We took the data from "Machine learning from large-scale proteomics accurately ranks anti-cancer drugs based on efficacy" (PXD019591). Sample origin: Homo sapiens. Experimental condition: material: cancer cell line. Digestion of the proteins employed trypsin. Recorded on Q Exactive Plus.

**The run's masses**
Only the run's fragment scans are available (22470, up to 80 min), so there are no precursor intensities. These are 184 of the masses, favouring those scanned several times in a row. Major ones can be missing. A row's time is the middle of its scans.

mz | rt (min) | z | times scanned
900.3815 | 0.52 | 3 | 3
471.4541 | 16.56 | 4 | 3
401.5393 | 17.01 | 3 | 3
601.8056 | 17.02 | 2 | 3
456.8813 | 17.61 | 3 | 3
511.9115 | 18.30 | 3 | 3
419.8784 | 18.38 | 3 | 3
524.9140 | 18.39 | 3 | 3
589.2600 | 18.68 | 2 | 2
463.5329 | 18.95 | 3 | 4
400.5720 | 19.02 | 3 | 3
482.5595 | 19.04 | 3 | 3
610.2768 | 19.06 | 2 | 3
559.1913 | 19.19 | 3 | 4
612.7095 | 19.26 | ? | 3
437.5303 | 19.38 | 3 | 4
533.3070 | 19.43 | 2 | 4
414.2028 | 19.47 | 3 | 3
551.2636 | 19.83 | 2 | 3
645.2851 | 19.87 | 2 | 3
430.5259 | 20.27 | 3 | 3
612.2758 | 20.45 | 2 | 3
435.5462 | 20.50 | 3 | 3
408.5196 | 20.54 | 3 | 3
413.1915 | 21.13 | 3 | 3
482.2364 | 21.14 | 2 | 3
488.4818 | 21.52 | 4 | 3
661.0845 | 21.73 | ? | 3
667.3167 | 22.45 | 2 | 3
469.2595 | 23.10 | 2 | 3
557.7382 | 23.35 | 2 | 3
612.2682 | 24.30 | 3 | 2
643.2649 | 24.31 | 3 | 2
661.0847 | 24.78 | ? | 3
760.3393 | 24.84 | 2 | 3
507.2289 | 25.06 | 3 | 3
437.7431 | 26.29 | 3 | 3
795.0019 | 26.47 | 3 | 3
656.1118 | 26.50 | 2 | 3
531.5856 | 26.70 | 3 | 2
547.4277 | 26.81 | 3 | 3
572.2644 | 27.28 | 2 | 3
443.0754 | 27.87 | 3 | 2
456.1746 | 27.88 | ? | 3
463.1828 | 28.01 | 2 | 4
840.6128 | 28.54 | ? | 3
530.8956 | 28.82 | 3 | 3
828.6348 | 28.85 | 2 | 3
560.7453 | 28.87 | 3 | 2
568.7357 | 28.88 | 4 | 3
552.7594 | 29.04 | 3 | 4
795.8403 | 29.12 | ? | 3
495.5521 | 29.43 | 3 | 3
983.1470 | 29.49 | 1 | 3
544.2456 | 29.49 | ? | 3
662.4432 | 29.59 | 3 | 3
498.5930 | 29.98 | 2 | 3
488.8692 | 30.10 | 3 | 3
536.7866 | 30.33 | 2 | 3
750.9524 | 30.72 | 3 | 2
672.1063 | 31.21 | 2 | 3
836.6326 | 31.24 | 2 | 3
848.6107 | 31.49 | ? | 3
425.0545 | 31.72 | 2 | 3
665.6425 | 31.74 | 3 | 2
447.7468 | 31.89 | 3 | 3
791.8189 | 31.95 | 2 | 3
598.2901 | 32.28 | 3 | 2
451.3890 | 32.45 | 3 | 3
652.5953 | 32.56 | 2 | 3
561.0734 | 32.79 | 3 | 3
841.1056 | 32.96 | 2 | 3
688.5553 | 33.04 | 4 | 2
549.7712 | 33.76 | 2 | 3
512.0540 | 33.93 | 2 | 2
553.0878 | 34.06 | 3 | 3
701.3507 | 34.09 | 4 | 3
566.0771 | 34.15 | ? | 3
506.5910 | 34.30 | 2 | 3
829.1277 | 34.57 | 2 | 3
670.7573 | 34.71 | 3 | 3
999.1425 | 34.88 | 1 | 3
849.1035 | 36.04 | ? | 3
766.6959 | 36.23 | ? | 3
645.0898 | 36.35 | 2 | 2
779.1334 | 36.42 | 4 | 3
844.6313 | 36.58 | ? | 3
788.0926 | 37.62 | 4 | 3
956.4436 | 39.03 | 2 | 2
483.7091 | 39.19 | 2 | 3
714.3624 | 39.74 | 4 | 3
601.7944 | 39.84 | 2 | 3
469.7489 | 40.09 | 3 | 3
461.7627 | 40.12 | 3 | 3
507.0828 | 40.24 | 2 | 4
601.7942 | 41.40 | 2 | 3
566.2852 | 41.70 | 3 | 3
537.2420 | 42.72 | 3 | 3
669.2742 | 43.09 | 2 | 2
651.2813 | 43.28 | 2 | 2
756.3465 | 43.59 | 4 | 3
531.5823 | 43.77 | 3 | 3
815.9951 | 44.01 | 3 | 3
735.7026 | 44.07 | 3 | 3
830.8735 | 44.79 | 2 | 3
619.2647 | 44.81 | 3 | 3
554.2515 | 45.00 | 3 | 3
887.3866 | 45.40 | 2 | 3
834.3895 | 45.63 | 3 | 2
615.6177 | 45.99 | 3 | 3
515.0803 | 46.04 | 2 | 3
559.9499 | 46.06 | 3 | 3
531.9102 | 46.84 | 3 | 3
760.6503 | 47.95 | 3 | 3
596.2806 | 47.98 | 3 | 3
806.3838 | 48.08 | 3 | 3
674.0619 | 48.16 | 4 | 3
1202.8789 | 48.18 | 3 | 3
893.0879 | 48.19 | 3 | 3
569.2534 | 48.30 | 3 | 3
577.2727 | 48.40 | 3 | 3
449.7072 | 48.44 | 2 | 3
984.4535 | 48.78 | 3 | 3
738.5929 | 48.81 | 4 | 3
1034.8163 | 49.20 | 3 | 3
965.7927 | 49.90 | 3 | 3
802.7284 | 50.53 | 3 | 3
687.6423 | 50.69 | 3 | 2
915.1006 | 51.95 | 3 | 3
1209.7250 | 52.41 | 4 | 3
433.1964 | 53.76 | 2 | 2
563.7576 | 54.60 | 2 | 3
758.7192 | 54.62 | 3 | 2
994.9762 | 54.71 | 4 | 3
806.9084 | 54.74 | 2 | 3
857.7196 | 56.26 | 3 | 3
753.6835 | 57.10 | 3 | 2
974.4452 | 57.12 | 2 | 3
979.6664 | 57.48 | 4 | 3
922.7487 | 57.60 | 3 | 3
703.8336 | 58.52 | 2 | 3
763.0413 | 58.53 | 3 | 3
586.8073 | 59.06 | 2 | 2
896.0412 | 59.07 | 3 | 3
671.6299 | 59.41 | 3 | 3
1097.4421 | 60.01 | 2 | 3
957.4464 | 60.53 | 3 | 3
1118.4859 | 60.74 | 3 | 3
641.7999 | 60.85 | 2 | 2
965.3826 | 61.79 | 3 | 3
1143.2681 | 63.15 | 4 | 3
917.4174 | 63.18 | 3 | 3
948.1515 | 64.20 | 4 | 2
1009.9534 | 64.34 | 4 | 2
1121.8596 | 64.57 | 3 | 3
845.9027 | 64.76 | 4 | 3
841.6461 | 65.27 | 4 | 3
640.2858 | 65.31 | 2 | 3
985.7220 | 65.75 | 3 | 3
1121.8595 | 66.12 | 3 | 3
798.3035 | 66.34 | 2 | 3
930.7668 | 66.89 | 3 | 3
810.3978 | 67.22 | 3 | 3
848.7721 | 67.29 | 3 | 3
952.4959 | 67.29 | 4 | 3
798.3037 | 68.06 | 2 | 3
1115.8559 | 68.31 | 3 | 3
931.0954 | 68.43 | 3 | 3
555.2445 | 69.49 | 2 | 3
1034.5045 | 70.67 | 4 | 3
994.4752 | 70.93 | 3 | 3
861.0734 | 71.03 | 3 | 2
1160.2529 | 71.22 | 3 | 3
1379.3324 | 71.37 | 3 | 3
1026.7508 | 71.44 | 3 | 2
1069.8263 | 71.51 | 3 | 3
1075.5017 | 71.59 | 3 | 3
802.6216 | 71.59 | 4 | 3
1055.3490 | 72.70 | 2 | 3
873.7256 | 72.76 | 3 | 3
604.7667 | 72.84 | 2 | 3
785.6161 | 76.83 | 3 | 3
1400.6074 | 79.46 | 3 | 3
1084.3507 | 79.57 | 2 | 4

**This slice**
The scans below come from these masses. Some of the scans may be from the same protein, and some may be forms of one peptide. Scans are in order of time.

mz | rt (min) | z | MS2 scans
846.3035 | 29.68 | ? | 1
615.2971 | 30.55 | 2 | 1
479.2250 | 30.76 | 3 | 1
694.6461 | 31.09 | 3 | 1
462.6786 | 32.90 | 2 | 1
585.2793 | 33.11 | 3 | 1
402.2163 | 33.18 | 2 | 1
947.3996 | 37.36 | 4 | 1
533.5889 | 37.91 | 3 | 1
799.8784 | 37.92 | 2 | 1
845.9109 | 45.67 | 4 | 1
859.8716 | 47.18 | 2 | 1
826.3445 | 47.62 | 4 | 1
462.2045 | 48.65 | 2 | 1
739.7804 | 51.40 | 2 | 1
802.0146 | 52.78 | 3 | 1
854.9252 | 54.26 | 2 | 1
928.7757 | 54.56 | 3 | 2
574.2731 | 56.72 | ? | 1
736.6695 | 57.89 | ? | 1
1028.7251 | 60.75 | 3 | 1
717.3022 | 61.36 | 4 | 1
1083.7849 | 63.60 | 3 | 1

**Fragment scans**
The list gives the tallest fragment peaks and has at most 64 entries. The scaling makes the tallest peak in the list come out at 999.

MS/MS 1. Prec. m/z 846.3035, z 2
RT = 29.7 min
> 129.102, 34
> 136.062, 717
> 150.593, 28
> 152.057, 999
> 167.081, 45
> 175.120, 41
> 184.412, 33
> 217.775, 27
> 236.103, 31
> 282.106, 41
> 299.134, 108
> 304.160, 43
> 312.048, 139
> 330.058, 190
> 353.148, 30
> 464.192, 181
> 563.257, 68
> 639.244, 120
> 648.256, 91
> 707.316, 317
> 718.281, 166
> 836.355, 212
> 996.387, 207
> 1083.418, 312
ID: ASAS[Phospho]PDSC[Carbamidomethyl]EGSVC[Carbamidomethyl]ER
Probability correct: 0.98
Peak labels:
175.120	y1
299.134	b4-H3PO4
304.160	y2
464.192	y3
563.257	y4
639.244	y11-H2O^2
648.256	y11^2
707.316	y6
718.281	y13-H3PO4^2
836.355	y7
996.387	y8
1083.418	y9

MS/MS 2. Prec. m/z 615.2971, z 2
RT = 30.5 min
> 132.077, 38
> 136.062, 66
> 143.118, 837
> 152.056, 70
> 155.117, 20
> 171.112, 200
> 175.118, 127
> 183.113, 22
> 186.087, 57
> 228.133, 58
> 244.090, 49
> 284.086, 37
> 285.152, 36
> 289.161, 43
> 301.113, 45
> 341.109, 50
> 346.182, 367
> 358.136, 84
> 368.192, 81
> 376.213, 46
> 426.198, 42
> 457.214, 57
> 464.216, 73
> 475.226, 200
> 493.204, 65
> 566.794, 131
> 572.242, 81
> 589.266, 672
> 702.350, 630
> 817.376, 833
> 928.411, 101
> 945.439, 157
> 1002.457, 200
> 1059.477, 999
ID: GIGGQDLNEGNR
Probability correct: 0.99
Peak labels:
143.118	a2
171.112	b2
175.118	y1
186.087	int GQ
228.133	b3
244.090	int QD
285.152	b4
289.161	y2
301.113	int GQD
346.182	y3
358.136	int GGQD
457.214	y4-H2O
464.216	y8-H2O^2
475.226	y4
572.242	y5-NH3
589.266	y5
702.350	y6
817.376	y7
928.411	y8-NH3
945.439	y8
1002.457	y9
1059.477	y10

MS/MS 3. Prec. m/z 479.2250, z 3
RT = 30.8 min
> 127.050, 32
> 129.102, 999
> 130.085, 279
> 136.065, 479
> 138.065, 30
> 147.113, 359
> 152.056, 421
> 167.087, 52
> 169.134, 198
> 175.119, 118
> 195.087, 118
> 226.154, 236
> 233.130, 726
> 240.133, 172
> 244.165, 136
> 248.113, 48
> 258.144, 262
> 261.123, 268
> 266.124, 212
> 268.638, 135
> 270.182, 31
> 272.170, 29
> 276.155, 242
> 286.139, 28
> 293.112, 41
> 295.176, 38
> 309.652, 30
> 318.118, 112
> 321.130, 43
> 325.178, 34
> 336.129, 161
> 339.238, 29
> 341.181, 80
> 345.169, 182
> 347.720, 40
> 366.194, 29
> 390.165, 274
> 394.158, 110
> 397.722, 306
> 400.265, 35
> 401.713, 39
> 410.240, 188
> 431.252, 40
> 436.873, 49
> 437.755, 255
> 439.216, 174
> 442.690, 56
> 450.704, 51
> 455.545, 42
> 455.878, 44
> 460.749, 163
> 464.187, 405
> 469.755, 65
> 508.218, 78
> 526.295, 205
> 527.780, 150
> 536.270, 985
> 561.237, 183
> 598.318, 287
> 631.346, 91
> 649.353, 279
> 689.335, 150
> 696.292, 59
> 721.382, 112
ID: AGHES[Phospho]PKIPYEK
Probability correct: 0.99
Peak labels:
129.102	y1-H2O
130.085	y1-NH3
147.113	y1
248.113	b3-H2O
258.144	y2-H2O
266.124	b3
268.638	y4^2
276.155	y2
325.178	y5^2
339.238	int PKI
345.169	b7-H3PO4^2
390.165	int PYE
394.158	b7^2
401.713	b8-H3PO4^2
437.755	y7^2
439.216	y3
450.704	b8^2
455.545	y11^3
455.878	y11^3 M+1
464.187	b5-H3PO4
536.270	y4
561.237	b6-H3PO4
631.346	y5-H2O
649.353	y5
689.335	b7-H3PO4

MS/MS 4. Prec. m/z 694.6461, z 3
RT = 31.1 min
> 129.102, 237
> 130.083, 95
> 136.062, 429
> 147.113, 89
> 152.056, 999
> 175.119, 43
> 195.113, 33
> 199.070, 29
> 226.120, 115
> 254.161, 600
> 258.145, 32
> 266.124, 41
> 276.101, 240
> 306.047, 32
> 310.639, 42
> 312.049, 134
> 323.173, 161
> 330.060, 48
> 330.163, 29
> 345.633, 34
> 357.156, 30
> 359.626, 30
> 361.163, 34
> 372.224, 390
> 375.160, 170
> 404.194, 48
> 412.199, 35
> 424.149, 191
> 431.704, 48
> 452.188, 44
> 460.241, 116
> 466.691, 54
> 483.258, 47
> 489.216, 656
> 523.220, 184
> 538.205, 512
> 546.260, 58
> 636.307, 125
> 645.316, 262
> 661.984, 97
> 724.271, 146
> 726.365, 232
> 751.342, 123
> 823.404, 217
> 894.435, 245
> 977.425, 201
ID: RPS[Phospho]HC[Carbamidomethyl]ELDLAEGHQPQK
Probability correct: 0.99
Peak labels:
129.102	y1-H2O
147.113	y1
226.120	int QP
254.161	b2
258.145	y2-NH3
266.124	int HQ
310.639	b5-H3PO4^2
359.626	b5^2
372.224	y3
375.160	b6-H3PO4^2
424.149	b6^2
431.704	b7-H3PO4^2
452.188	int EGHQ
460.241	b4-H3PO4
483.258	y4-NH3
489.216	b8-H3PO4^2
538.205	b8^2
661.984	parent-H3PO4^3
823.404	y7
894.435	y8
977.425	b8-H3PO4

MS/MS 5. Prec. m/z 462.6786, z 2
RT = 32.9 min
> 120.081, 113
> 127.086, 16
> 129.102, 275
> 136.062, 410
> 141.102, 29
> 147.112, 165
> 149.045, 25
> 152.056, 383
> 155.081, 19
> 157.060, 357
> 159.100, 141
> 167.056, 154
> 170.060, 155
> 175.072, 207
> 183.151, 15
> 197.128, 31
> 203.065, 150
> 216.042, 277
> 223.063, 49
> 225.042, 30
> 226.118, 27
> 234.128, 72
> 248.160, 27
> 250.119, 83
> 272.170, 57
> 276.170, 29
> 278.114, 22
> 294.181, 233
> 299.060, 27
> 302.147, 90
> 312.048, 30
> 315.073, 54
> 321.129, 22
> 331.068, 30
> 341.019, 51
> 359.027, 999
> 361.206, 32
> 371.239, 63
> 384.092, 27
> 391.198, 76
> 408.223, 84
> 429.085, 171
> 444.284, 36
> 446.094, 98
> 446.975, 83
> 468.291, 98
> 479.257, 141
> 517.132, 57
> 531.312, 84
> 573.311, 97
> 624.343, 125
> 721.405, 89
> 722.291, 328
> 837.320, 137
ID: SDY[Phospho]ANFK
Probability correct: 0.99
Peak labels:
120.081	immonium F
129.102	y1-H2O
147.112	y1
175.072	a2
203.065	b2
216.042	immonium Y(ph)
276.170	y2-H2O
294.181	y2
391.198	y3-NH3
408.223	y3
446.094	b3
479.257	y4
517.132	b4
722.291	y5
837.320	y6

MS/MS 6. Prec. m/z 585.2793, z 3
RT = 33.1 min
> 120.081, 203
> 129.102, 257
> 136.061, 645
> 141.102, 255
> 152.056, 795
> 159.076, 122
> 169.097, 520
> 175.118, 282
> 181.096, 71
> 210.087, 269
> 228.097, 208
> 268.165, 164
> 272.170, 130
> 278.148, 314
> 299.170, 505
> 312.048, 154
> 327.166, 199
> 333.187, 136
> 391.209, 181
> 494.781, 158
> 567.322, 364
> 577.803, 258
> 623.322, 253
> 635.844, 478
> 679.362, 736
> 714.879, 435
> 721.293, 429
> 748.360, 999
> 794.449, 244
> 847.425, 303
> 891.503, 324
ID: ASS[Phospho]ASVPAVGASAEGTRR
Probability correct: 0.75
Alternatives: AS[Phospho]SASVPAVGASAEGTRR, probability 0.15
Peak labels, taking the likeliest candidate:
159.076	b2
175.118	y1
228.097	b3-H3PO4
268.165	int VPA
299.170	int AVGA
577.803	y12-NH3^2
635.844	y13^2
679.362	y14^2
714.879	y15^2
847.425	y8

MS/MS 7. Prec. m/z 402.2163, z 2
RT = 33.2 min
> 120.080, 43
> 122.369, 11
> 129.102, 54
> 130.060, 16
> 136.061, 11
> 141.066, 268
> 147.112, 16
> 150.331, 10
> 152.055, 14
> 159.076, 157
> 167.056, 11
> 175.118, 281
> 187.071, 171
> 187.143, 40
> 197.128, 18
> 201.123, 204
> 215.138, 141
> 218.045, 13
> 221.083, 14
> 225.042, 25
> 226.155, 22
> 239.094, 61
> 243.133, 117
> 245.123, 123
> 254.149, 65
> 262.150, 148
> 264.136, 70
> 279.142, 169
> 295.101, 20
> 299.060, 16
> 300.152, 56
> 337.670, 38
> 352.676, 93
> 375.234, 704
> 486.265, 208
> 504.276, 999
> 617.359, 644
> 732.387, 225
ID: ADIELSR
Probability correct: 0.85
Alternatives: ADIEISR, probability 0.15
Peak labels, taking the likeliest candidate:
159.076	a2
175.118	y1
187.071	b2
201.123	int LS
215.138	int IE-CO
243.133	int IE
245.123	y2-NH3
262.150	y2
300.152	b3
375.234	y3
486.265	y4-H2O
504.276	y4
617.359	y5
732.387	y6

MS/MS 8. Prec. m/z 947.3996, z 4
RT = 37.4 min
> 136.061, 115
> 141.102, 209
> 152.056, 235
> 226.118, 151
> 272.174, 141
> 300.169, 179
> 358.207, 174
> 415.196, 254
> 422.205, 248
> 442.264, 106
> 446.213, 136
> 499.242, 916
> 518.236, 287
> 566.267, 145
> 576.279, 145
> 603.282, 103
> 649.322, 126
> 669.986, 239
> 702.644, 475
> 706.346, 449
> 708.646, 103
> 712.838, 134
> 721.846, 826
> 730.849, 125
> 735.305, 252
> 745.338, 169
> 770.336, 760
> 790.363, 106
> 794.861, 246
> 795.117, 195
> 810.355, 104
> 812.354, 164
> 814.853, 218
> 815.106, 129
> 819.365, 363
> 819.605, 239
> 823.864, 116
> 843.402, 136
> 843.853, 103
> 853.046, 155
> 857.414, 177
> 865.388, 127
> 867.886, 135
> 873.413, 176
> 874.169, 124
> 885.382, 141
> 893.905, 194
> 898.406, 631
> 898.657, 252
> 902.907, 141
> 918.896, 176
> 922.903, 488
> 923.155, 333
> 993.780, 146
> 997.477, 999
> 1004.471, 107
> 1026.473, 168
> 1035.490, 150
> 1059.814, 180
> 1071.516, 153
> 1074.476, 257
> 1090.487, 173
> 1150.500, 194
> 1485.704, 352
ID: IWDPTPSHTPAGAAT[Phospho]PGRGDT[Phospho]PGHAT[Phospho]PGHGGATSSAR
Probability correct: 0.50
Alternatives: IWDPTPSHT[Phospho]PAGAATPGRGDT[Phospho]PGHAT[Phospho]PGHGGATSSAR, probability 0.15; IWDPT[Phospho]PSHTPAGAATPGRGDT[Phospho]PGHAT[Phospho]PGHGGATSSAR, probability 0.10; IWDPTPS[Phospho]HTPAGAATPGRGDT[Phospho]PGHAT[Phospho]PGHGGATSSAR, probability 0.05
Peak labels, taking the likeliest candidate:
226.118	int PAG
272.174	a2
300.169	b2
415.196	b3
422.205	y9^2
499.242	y11^2
576.279	y13-H3PO4^2
649.322	y7
706.346	y8
721.846	y16-H3PO4^2
735.305	y22^3
812.354	y17-H3PO4^2
843.402	y9
843.853	y34^4
922.903	parent-H3PO4^4
923.155	parent-H3PO4^4 M+1
997.477	y11
1035.490	b9
1485.704	b15-H3PO4

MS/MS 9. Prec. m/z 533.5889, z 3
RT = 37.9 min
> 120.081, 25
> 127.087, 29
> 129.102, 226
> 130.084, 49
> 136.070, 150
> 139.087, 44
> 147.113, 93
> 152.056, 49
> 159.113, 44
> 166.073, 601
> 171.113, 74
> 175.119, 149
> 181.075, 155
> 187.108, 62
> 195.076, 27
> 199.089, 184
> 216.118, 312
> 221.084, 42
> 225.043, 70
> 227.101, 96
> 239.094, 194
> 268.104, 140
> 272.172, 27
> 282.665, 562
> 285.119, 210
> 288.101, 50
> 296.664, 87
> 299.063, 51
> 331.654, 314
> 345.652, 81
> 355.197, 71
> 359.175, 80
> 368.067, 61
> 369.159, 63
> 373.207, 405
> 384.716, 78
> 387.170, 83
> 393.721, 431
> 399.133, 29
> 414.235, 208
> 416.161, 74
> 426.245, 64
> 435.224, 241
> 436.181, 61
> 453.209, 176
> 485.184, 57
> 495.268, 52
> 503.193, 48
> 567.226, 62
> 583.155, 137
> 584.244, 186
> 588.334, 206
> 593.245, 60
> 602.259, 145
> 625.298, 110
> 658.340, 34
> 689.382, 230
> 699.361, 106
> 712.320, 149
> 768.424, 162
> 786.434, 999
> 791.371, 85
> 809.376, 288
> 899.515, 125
ID: S[Phospho]QSMSVLPTSKPEK
Probability correct: 0.60
Alternatives: SQS[Phospho]MSVLPTSKPEK, probability 0.35
Peak labels, taking the likeliest candidate:
129.102	y1-H2O
130.084	y1-NH3
147.113	y1
187.108	y3^2
285.119	b3-H3PO4
355.197	y3-H2O
373.207	y3
384.716	y7-H2O^2
393.721	y7^2
414.235	int PTSK
416.161	b4-H3PO4
503.193	b5-H3PO4
583.155	b5-H2O
588.334	y5
602.259	b6-H3PO4
689.382	y6
768.424	y7-H2O
786.434	y7
899.515	y8

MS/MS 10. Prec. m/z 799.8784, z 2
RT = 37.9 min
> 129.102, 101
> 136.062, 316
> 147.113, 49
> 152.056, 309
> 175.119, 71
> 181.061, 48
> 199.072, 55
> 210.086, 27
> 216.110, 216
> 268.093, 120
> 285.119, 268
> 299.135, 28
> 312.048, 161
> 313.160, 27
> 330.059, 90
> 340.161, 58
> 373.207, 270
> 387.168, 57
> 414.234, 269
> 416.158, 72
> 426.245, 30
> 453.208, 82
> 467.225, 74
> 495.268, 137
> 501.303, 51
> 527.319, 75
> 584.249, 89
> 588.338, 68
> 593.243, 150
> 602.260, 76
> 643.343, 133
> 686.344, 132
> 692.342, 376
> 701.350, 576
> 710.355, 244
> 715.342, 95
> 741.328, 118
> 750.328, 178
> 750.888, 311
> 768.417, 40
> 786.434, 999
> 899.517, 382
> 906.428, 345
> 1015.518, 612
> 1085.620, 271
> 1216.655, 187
ID: SQS[Phospho]MSVLPTSKPEK
Probability correct: 0.98
Peak labels:
129.102	y1-H2O
147.113	y1
199.072	b2-NH3
285.119	b3-H3PO4
373.207	y3
414.234	int PTSK
416.158	b4-H3PO4
501.303	y4
588.338	y5
602.260	b6-H3PO4
643.343	y12-H3PO4^2
715.342	b7-H3PO4
750.888	parent-H3PO4^2
768.417	y7-H2O
786.434	y7
899.517	y8
1085.620	y10
1216.655	y11

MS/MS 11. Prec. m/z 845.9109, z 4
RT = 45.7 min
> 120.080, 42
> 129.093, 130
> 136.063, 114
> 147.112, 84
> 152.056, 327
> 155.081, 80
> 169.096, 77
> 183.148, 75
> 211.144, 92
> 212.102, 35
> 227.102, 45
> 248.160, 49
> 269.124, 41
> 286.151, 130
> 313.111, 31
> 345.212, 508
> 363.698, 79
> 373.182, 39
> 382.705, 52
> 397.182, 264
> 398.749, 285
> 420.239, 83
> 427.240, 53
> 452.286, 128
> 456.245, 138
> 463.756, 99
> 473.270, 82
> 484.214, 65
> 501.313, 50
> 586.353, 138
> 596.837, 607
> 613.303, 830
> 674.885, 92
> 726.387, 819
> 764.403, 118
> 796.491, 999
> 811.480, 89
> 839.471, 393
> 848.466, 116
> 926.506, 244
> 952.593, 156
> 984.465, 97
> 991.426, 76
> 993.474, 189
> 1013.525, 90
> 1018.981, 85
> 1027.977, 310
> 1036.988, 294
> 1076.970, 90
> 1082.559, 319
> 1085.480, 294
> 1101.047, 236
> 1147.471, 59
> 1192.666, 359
ID: RGAAAADLLSSS[Phospho]PESQHGGTQSPGGGQPLLQPTK
Probability correct: 0.60
Alternatives: RGAAAADLLSSSPESQHGGTQS[Phospho]PGGGQPLLQPTK, probability 0.15; RGAAAADLLSS[Phospho]SPESQHGGTQSPGGGQPLLQPTK, probability 0.05
Peak labels, taking the likeliest candidate:
147.112	y1
155.081	int PG
183.148	int PL-CO
211.144	int PL
212.102	int PGG
227.102	int PE
248.160	y2
269.124	int PGGG
345.212	y3
363.698	b8^2
397.182	int PGGGQ
398.749	y7^2
420.239	b9^2
427.240	b5
452.286	int QPLL
456.245	y4-NH3
463.756	b10^2
473.270	y4
586.353	y5
596.837	y12^2
613.303	b7
726.387	b8
796.491	y7
811.480	a9
839.471	b9
926.506	b10
1013.525	b11
1082.559	b12-H3PO4
1101.047	y22^2
1192.666	y12

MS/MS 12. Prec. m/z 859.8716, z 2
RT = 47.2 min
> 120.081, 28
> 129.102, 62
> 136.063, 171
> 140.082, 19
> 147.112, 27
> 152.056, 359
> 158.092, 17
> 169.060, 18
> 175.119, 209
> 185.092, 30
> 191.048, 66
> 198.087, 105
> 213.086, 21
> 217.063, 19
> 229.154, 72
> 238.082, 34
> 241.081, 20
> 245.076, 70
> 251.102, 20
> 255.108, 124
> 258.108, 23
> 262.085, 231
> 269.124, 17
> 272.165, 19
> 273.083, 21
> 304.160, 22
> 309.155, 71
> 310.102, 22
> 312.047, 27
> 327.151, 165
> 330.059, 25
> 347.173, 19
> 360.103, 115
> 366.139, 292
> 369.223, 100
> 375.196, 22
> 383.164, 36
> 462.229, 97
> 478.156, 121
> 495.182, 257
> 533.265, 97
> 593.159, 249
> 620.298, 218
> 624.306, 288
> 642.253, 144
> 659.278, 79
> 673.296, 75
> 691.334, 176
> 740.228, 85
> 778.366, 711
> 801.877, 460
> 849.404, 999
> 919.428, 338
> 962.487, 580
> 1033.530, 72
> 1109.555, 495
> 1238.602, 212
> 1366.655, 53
ID: QGS[Phospho]QEFLASASASAER
Probability correct: 0.99
Peak labels:
120.081	immonium F
158.092	a2
169.060	b2-NH3
175.119	y1
255.108	b3-H3PO4
258.108	int QE
304.160	y2
375.196	y3
383.164	b4-H3PO4
462.229	y4
533.265	y5
593.159	b5-NH3
620.298	y6
659.278	b6-H3PO4
691.334	y7
740.228	b6-NH3
778.366	y8
849.404	y9
962.487	y10
1109.555	y11
1238.602	y12
1366.655	y13

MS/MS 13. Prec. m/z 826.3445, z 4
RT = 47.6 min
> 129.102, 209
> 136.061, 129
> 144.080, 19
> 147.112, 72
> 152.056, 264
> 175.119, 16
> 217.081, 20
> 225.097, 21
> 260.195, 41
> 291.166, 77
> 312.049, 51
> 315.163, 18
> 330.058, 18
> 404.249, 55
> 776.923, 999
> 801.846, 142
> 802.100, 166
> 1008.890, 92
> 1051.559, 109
ID: KADEESDSQMS[Phospho]PSHSSTDDHSNWFIIGSK
Probability correct: 0.25
Alternatives: KADEESDSQMSPS[Phospho]HSSTDDHSNWFIIGSK, probability 0.05; KADEESDSQMSPSHS[Phospho]STDDHSNWFIIGSK, probability 0.05; KADEESDSQMSPSHSS[Phospho]TDDHSNWFIIGSK, probability 0.05
Peak labels, taking the likeliest candidate:
129.102	y1-H2O
147.112	y1
291.166	y3
315.163	b3
404.249	y4
801.846	parent-H3PO4^4
802.100	parent-H3PO4^4 M+1
1008.890	b19-H3PO4^2
1051.559	y9

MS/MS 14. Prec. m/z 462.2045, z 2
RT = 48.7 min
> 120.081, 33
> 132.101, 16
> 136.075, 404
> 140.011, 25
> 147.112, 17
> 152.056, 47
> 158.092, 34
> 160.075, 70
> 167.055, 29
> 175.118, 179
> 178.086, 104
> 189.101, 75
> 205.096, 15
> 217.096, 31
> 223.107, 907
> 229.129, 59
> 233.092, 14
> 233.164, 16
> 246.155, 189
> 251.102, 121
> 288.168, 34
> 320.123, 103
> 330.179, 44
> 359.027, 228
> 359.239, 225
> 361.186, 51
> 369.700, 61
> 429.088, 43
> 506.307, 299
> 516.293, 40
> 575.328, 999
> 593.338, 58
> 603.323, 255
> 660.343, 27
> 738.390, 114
ID: SYS[Phospho]FIAR
Probability correct: 0.99
Peak labels:
120.081	immonium F
136.075	immonium Y
158.092	y1-NH3
175.118	y1
223.107	a2
229.129	y2-NH3
233.092	b2-H2O
246.155	y2
251.102	b2
288.168	y5-H3PO4^2
320.123	b3-H3PO4
359.239	y3
369.700	y6-H3PO4^2
506.307	y4
575.328	y5-H3PO4
738.390	y6-H3PO4

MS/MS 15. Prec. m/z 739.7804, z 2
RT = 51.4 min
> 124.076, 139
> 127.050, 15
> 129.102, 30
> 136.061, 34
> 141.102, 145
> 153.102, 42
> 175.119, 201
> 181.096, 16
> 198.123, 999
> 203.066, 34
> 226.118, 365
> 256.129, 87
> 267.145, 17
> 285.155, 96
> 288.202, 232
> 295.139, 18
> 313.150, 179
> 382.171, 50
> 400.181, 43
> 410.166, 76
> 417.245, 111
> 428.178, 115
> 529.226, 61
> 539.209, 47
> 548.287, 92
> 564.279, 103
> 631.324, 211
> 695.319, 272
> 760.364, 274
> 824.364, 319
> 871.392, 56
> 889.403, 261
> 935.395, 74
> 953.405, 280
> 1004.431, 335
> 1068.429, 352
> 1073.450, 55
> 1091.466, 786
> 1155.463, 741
ID: GS[Phospho]VSDEEM[Oxidation]MELR
Probability correct: 0.50
Alternatives: GS[Phospho]VSDEEMM[Oxidation]ELR, probability 0.45
Peak labels, taking the likeliest candidate:
127.050	b2-H3PO4
175.119	y1
203.066	int SD
226.118	b3-H3PO4
288.202	y2
313.150	b4-H3PO4
417.245	y3
428.178	b5-H3PO4
548.287	y4
631.324	y5-CH4SO
695.319	y5
760.364	y6-CH4SO
824.364	y6
889.403	y7-CH4SO
935.395	y7-H2O
953.405	y7
1004.431	y8-CH4SO
1068.429	y8
1091.466	y9-CH4SO
1155.463	y9

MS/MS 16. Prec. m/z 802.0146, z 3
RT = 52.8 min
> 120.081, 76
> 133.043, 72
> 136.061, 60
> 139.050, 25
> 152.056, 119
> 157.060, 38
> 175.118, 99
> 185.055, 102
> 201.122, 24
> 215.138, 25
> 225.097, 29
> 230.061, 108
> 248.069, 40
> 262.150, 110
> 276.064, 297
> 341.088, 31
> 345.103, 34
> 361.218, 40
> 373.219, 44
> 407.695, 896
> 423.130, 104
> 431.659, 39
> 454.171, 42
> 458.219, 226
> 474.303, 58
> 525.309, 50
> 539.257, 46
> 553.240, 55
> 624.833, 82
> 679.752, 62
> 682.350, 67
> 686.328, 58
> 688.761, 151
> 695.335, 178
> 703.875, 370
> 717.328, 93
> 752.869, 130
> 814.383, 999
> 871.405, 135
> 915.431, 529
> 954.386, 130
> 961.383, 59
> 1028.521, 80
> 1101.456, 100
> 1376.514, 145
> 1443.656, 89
ID: C[Carbamidomethyl]DFGSASHVADNDITPY[Phospho]LVSR
Probability correct: 0.99
Peak labels:
120.081	immonium F
133.043	a1
175.118	y1
215.138	int IT
225.097	int SH
248.069	a2
262.150	y2
276.064	b2
341.088	int PY[Phospho]
345.103	int DND
361.218	y3
407.695	y6^2
423.130	b3
431.659	b8^2
454.171	int PY[Phospho]L
458.219	y7^2
474.303	y4
553.240	int PY[Phospho]LV
679.752	b13-H2O^2
688.761	b13^2
717.328	y5
814.383	y6
915.431	y7
961.383	b9
1028.521	y8
1376.514	b13
1443.656	y12

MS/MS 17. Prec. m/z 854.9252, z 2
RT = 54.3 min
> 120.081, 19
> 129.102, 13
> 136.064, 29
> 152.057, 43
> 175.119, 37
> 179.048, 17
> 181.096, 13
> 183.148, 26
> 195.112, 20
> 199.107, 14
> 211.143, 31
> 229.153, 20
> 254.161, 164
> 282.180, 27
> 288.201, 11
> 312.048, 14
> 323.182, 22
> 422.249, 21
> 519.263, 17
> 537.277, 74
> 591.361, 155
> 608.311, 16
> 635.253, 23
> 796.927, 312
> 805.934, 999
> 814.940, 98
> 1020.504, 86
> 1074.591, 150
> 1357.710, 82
ID: RPS[Phospho]VDAPVTDVGFLR
Probability correct: 0.99
Peak labels:
120.081	immonium F
175.119	y1
254.161	b2
288.201	y2
323.182	b3-H3PO4
422.249	b4-H3PO4
537.277	b5-H3PO4
591.361	y5
608.311	b6-H3PO4
635.253	b5
805.934	parent-H3PO4^2
1020.504	b10-H3PO4
1074.591	y10
1357.710	y13-H3PO4

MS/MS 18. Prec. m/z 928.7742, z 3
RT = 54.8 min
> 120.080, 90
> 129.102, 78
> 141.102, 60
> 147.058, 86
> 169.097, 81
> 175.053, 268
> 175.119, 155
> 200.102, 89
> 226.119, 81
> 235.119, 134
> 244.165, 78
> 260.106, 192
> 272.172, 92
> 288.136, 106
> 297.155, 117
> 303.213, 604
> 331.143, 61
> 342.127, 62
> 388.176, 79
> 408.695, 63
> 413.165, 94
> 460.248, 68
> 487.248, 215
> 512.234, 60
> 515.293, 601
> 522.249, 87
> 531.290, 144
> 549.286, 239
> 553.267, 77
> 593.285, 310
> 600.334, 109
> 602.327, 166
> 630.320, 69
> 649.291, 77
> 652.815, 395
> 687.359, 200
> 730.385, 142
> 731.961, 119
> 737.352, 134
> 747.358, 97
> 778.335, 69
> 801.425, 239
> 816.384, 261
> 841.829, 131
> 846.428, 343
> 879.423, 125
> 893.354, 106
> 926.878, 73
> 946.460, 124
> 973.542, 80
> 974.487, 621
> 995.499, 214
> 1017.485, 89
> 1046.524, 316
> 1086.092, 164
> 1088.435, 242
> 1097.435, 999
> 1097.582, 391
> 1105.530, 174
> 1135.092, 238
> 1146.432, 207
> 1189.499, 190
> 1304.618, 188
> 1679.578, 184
ID: no reliable match

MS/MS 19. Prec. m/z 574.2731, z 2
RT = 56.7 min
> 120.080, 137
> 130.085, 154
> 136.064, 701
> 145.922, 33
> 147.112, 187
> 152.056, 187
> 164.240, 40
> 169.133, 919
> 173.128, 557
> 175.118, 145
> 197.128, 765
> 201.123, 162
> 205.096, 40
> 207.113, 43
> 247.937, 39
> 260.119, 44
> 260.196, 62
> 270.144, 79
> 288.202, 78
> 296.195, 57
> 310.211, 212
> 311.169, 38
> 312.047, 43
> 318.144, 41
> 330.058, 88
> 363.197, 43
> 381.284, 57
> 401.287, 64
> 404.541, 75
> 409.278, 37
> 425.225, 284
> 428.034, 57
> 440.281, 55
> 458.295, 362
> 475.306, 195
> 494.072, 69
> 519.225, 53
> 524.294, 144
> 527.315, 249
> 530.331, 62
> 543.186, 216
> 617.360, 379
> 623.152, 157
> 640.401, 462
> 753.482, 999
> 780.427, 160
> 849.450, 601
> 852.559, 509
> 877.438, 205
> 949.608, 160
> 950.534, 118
ID: SLS[Phospho]YSEILR
Probability correct: 0.99
Peak labels:
173.128	a2
175.118	y1
201.123	b2
270.144	b3-H3PO4
288.202	y2
401.287	y3
425.225	y7-H3PO4^2
530.331	y4
617.360	y5
780.427	y6
849.450	y7-H3PO4

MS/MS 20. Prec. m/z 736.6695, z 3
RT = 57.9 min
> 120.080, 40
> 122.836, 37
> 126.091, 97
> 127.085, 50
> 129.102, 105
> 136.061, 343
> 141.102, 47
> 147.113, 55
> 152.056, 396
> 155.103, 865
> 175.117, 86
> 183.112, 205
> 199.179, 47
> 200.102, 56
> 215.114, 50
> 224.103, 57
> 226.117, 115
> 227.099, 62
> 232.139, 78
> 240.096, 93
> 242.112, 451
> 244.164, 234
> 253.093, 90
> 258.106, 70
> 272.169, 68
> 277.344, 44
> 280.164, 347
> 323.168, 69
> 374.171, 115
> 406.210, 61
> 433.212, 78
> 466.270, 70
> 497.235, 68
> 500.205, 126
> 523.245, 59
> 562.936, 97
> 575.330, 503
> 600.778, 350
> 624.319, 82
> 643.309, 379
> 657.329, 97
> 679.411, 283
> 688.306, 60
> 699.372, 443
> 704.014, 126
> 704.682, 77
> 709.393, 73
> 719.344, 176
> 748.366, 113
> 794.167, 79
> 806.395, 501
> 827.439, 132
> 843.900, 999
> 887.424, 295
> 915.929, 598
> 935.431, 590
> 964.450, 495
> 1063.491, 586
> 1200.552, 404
ID: S[Phospho]LPGSPEFLHQEAC[Carbamidomethyl]PFVGR
Probability correct: 0.99
Peak labels:
120.080	immonium F
175.117	y1
183.112	b2-H3PO4
215.114	y2-NH3
224.103	int PGS-H2O
227.099	int PE
232.139	y2
240.096	int QE-H2O
242.112	int PGS
253.093	a2
258.106	int QE
280.164	b3-H3PO4
374.171	int PEF
523.245	y9-H2O^2
575.330	y5
600.778	y10^2
657.329	y11^2
704.014	parent-H3PO4^3
806.395	y7
843.900	y14^2
887.424	y15^2
915.929	y16^2
935.431	y8
964.450	y17^2
1063.491	y9
1200.552	y10

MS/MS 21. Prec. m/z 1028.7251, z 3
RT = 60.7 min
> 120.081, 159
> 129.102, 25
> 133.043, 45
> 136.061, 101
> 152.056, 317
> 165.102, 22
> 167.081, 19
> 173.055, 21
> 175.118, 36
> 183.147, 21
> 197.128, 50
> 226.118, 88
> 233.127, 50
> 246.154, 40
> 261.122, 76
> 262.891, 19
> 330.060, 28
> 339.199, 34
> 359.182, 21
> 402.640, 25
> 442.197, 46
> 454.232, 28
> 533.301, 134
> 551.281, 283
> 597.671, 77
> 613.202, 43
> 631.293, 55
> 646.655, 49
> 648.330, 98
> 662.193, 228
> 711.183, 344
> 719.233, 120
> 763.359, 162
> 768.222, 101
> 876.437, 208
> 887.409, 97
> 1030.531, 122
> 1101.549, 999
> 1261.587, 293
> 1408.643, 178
ID: AM[Oxidation]DNHS[Phospho]DS[Phospho]EEELAAFC[Carbamidomethyl]PQLDDSTVAR
Probability correct: 0.90
Peak labels:
120.081	immonium F
133.043	immonium C(cam)
175.118	y1
226.118	int PQ
246.154	y2
339.199	int PQL
533.301	y5
551.281	y10^2
597.671	b10-H3PO4^2
631.293	y11^2
646.655	b10^2
648.330	y6
662.193	b11-H3PO4^2
711.183	b11^2
763.359	y7
876.437	y8
1101.549	y10
1261.587	y11
1408.643	y12

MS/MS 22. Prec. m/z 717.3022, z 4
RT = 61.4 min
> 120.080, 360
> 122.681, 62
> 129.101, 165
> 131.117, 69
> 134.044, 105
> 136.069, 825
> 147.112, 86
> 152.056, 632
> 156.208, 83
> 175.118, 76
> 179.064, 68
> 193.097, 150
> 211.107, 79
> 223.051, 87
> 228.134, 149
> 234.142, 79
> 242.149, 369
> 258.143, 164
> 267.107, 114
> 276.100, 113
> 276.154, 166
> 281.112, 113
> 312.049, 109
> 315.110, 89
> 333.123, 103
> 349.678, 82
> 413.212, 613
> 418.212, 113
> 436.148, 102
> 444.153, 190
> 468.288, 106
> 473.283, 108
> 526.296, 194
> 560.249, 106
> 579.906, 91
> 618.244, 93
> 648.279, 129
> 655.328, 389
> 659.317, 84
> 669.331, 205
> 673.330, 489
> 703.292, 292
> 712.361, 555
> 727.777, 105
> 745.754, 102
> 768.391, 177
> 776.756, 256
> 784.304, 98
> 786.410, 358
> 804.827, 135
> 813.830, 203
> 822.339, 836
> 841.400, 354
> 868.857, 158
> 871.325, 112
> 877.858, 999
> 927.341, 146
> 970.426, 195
ID: VQSGMGLILQGYES[Phospho]GS[Phospho]EEEGEIHEK
Probability correct: 0.70
Alternatives: VQSGMGLILQGY[Phospho]ES[Phospho]GSEEEGEIHEK, probability 0.20; VQSGMGLILQGY[Phospho]ESGS[Phospho]EEEGEIHEK, probability 0.10
Peak labels, taking the likeliest candidate:
129.101	y1-H2O
147.112	y1
211.107	b2-NH3
228.134	b2
258.143	y2-H2O
276.100	int SGM
276.154	y2
333.123	int SGMG
413.212	y3
526.296	y4
560.249	b6
655.328	b7-H2O
673.330	b7
712.361	y6
745.754	y12^2
786.410	b8
841.400	y7
871.325	y15-H3PO4^2

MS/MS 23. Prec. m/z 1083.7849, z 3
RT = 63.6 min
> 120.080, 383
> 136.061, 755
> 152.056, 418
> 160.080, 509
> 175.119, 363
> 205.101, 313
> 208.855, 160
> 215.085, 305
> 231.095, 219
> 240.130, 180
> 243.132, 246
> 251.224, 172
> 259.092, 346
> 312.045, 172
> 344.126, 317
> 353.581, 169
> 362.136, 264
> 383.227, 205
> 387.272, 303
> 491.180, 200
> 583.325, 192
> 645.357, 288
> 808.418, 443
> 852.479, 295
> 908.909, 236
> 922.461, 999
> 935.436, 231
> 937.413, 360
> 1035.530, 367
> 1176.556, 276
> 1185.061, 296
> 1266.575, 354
ID: MTEEEVEM[Oxidation]LVAGHEDS[Phospho]NGC[Carbamidomethyl]INYEELVR
Probability correct: 0.90
Peak labels:
175.119	y1
205.101	a2
215.085	b2-H2O
231.095	int TE
243.132	int EL
259.092	int EE
344.126	b3-H2O
362.136	b3
387.272	y3
491.180	b4
645.357	y5
808.418	y6
908.909	y15-H3PO4^2
922.461	y7
937.413	y16-H3PO4^2
1266.575	y22-H3PO4^2

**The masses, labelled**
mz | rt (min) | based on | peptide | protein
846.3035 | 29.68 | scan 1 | ASAS[Phospho]PDSC[Carbamidomethyl]EGSVC[Carbamidomethyl]ER | GFI1
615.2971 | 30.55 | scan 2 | GIGGQDLNEGNR | LCP1
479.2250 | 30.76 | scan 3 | AGHES[Phospho]PKIPYEK | SEC31A
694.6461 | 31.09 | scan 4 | RPS[Phospho]HC[Carbamidomethyl]ELDLAEGHQPQK | LYL1
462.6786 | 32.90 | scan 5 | SDY[Phospho]ANFK | PTPRA (or a close relative)
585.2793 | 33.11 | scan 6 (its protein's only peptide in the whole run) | ASS[Phospho]ASVPAVGASAEGTRR (site uncertain) | PANK2 (rests on one peptide)
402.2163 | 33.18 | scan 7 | ADIELSR | LCP1 (or a close relative)
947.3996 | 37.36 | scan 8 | IWDPTPSHTPAGAAT[Phospho]PGRGDT[Phospho]PGHAT[Phospho]PGHGGATSSAR (site uncertain) | SF3B1
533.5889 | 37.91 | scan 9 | S[Phospho]QSMSVLPTSKPEK (site uncertain) | RAB11FIP1
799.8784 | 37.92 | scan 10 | SQS[Phospho]MSVLPTSKPEK | RAB11FIP1
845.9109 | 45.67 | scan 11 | RGAAAADLLSSS[Phospho]PESQHGGTQSPGGGQPLLQPTK (site uncertain) | PTPN23
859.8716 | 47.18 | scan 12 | QGS[Phospho]QEFLASASASAER | ZC3HAV1
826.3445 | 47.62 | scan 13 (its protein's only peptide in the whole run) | KADEESDSQMS[Phospho]PSHSSTDDHSNWFIIGSK (only a guess) | SUPT20H, if the peptide is right (rests on one peptide)
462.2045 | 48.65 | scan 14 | SYS[Phospho]FIAR | CHERP
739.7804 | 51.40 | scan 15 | GS[Phospho]VSDEEM[Oxidation]MELR (site uncertain) | LCP1
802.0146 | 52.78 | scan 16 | C[Carbamidomethyl]DFGSASHVADNDITPY[Phospho]LVSR | PRP4K
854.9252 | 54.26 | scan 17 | RPS[Phospho]VDAPVTDVGFLR | BEGAIN
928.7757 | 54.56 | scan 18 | not assigned | -
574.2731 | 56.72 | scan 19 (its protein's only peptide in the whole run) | SLS[Phospho]YSEILR | ELMO2 (rests on one peptide)
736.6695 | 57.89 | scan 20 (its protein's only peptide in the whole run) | S[Phospho]LPGSPEFLHQEAC[Carbamidomethyl]PFVGR | TESK2 (rests on one peptide)
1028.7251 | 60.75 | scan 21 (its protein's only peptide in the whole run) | AM[Oxidation]DNHS[Phospho]DS[Phospho]EEELAAFC[Carbamidomethyl]PQLDDSTVAR | RETREG3 (rests on one peptide)
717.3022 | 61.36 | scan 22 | VQSGMGLILQGYES[Phospho]GS[Phospho]EEEGEIHEK (site uncertain) | PRP4K
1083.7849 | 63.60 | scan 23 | MTEEEVEM[Oxidation]LVAGHEDS[Phospho]NGC[Carbamidomethyl]INYEELVR | a variant or close relative of MYL6

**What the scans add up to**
- Scans 2, 7 and 15: 3 peptides of Plastin-2 (LCP1, P13796). These scans cover residues 4-15, 238-244 and 477-488 of its 627 residues. 1 of the peptides could also come from a close relative.
- Scans 16 and 22: 2 peptides of Serine/threonine-protein kinase PRP4 homolog (PRP4K, Q13523). These scans cover residues 129-153 and 833-853 of its 1007 residues.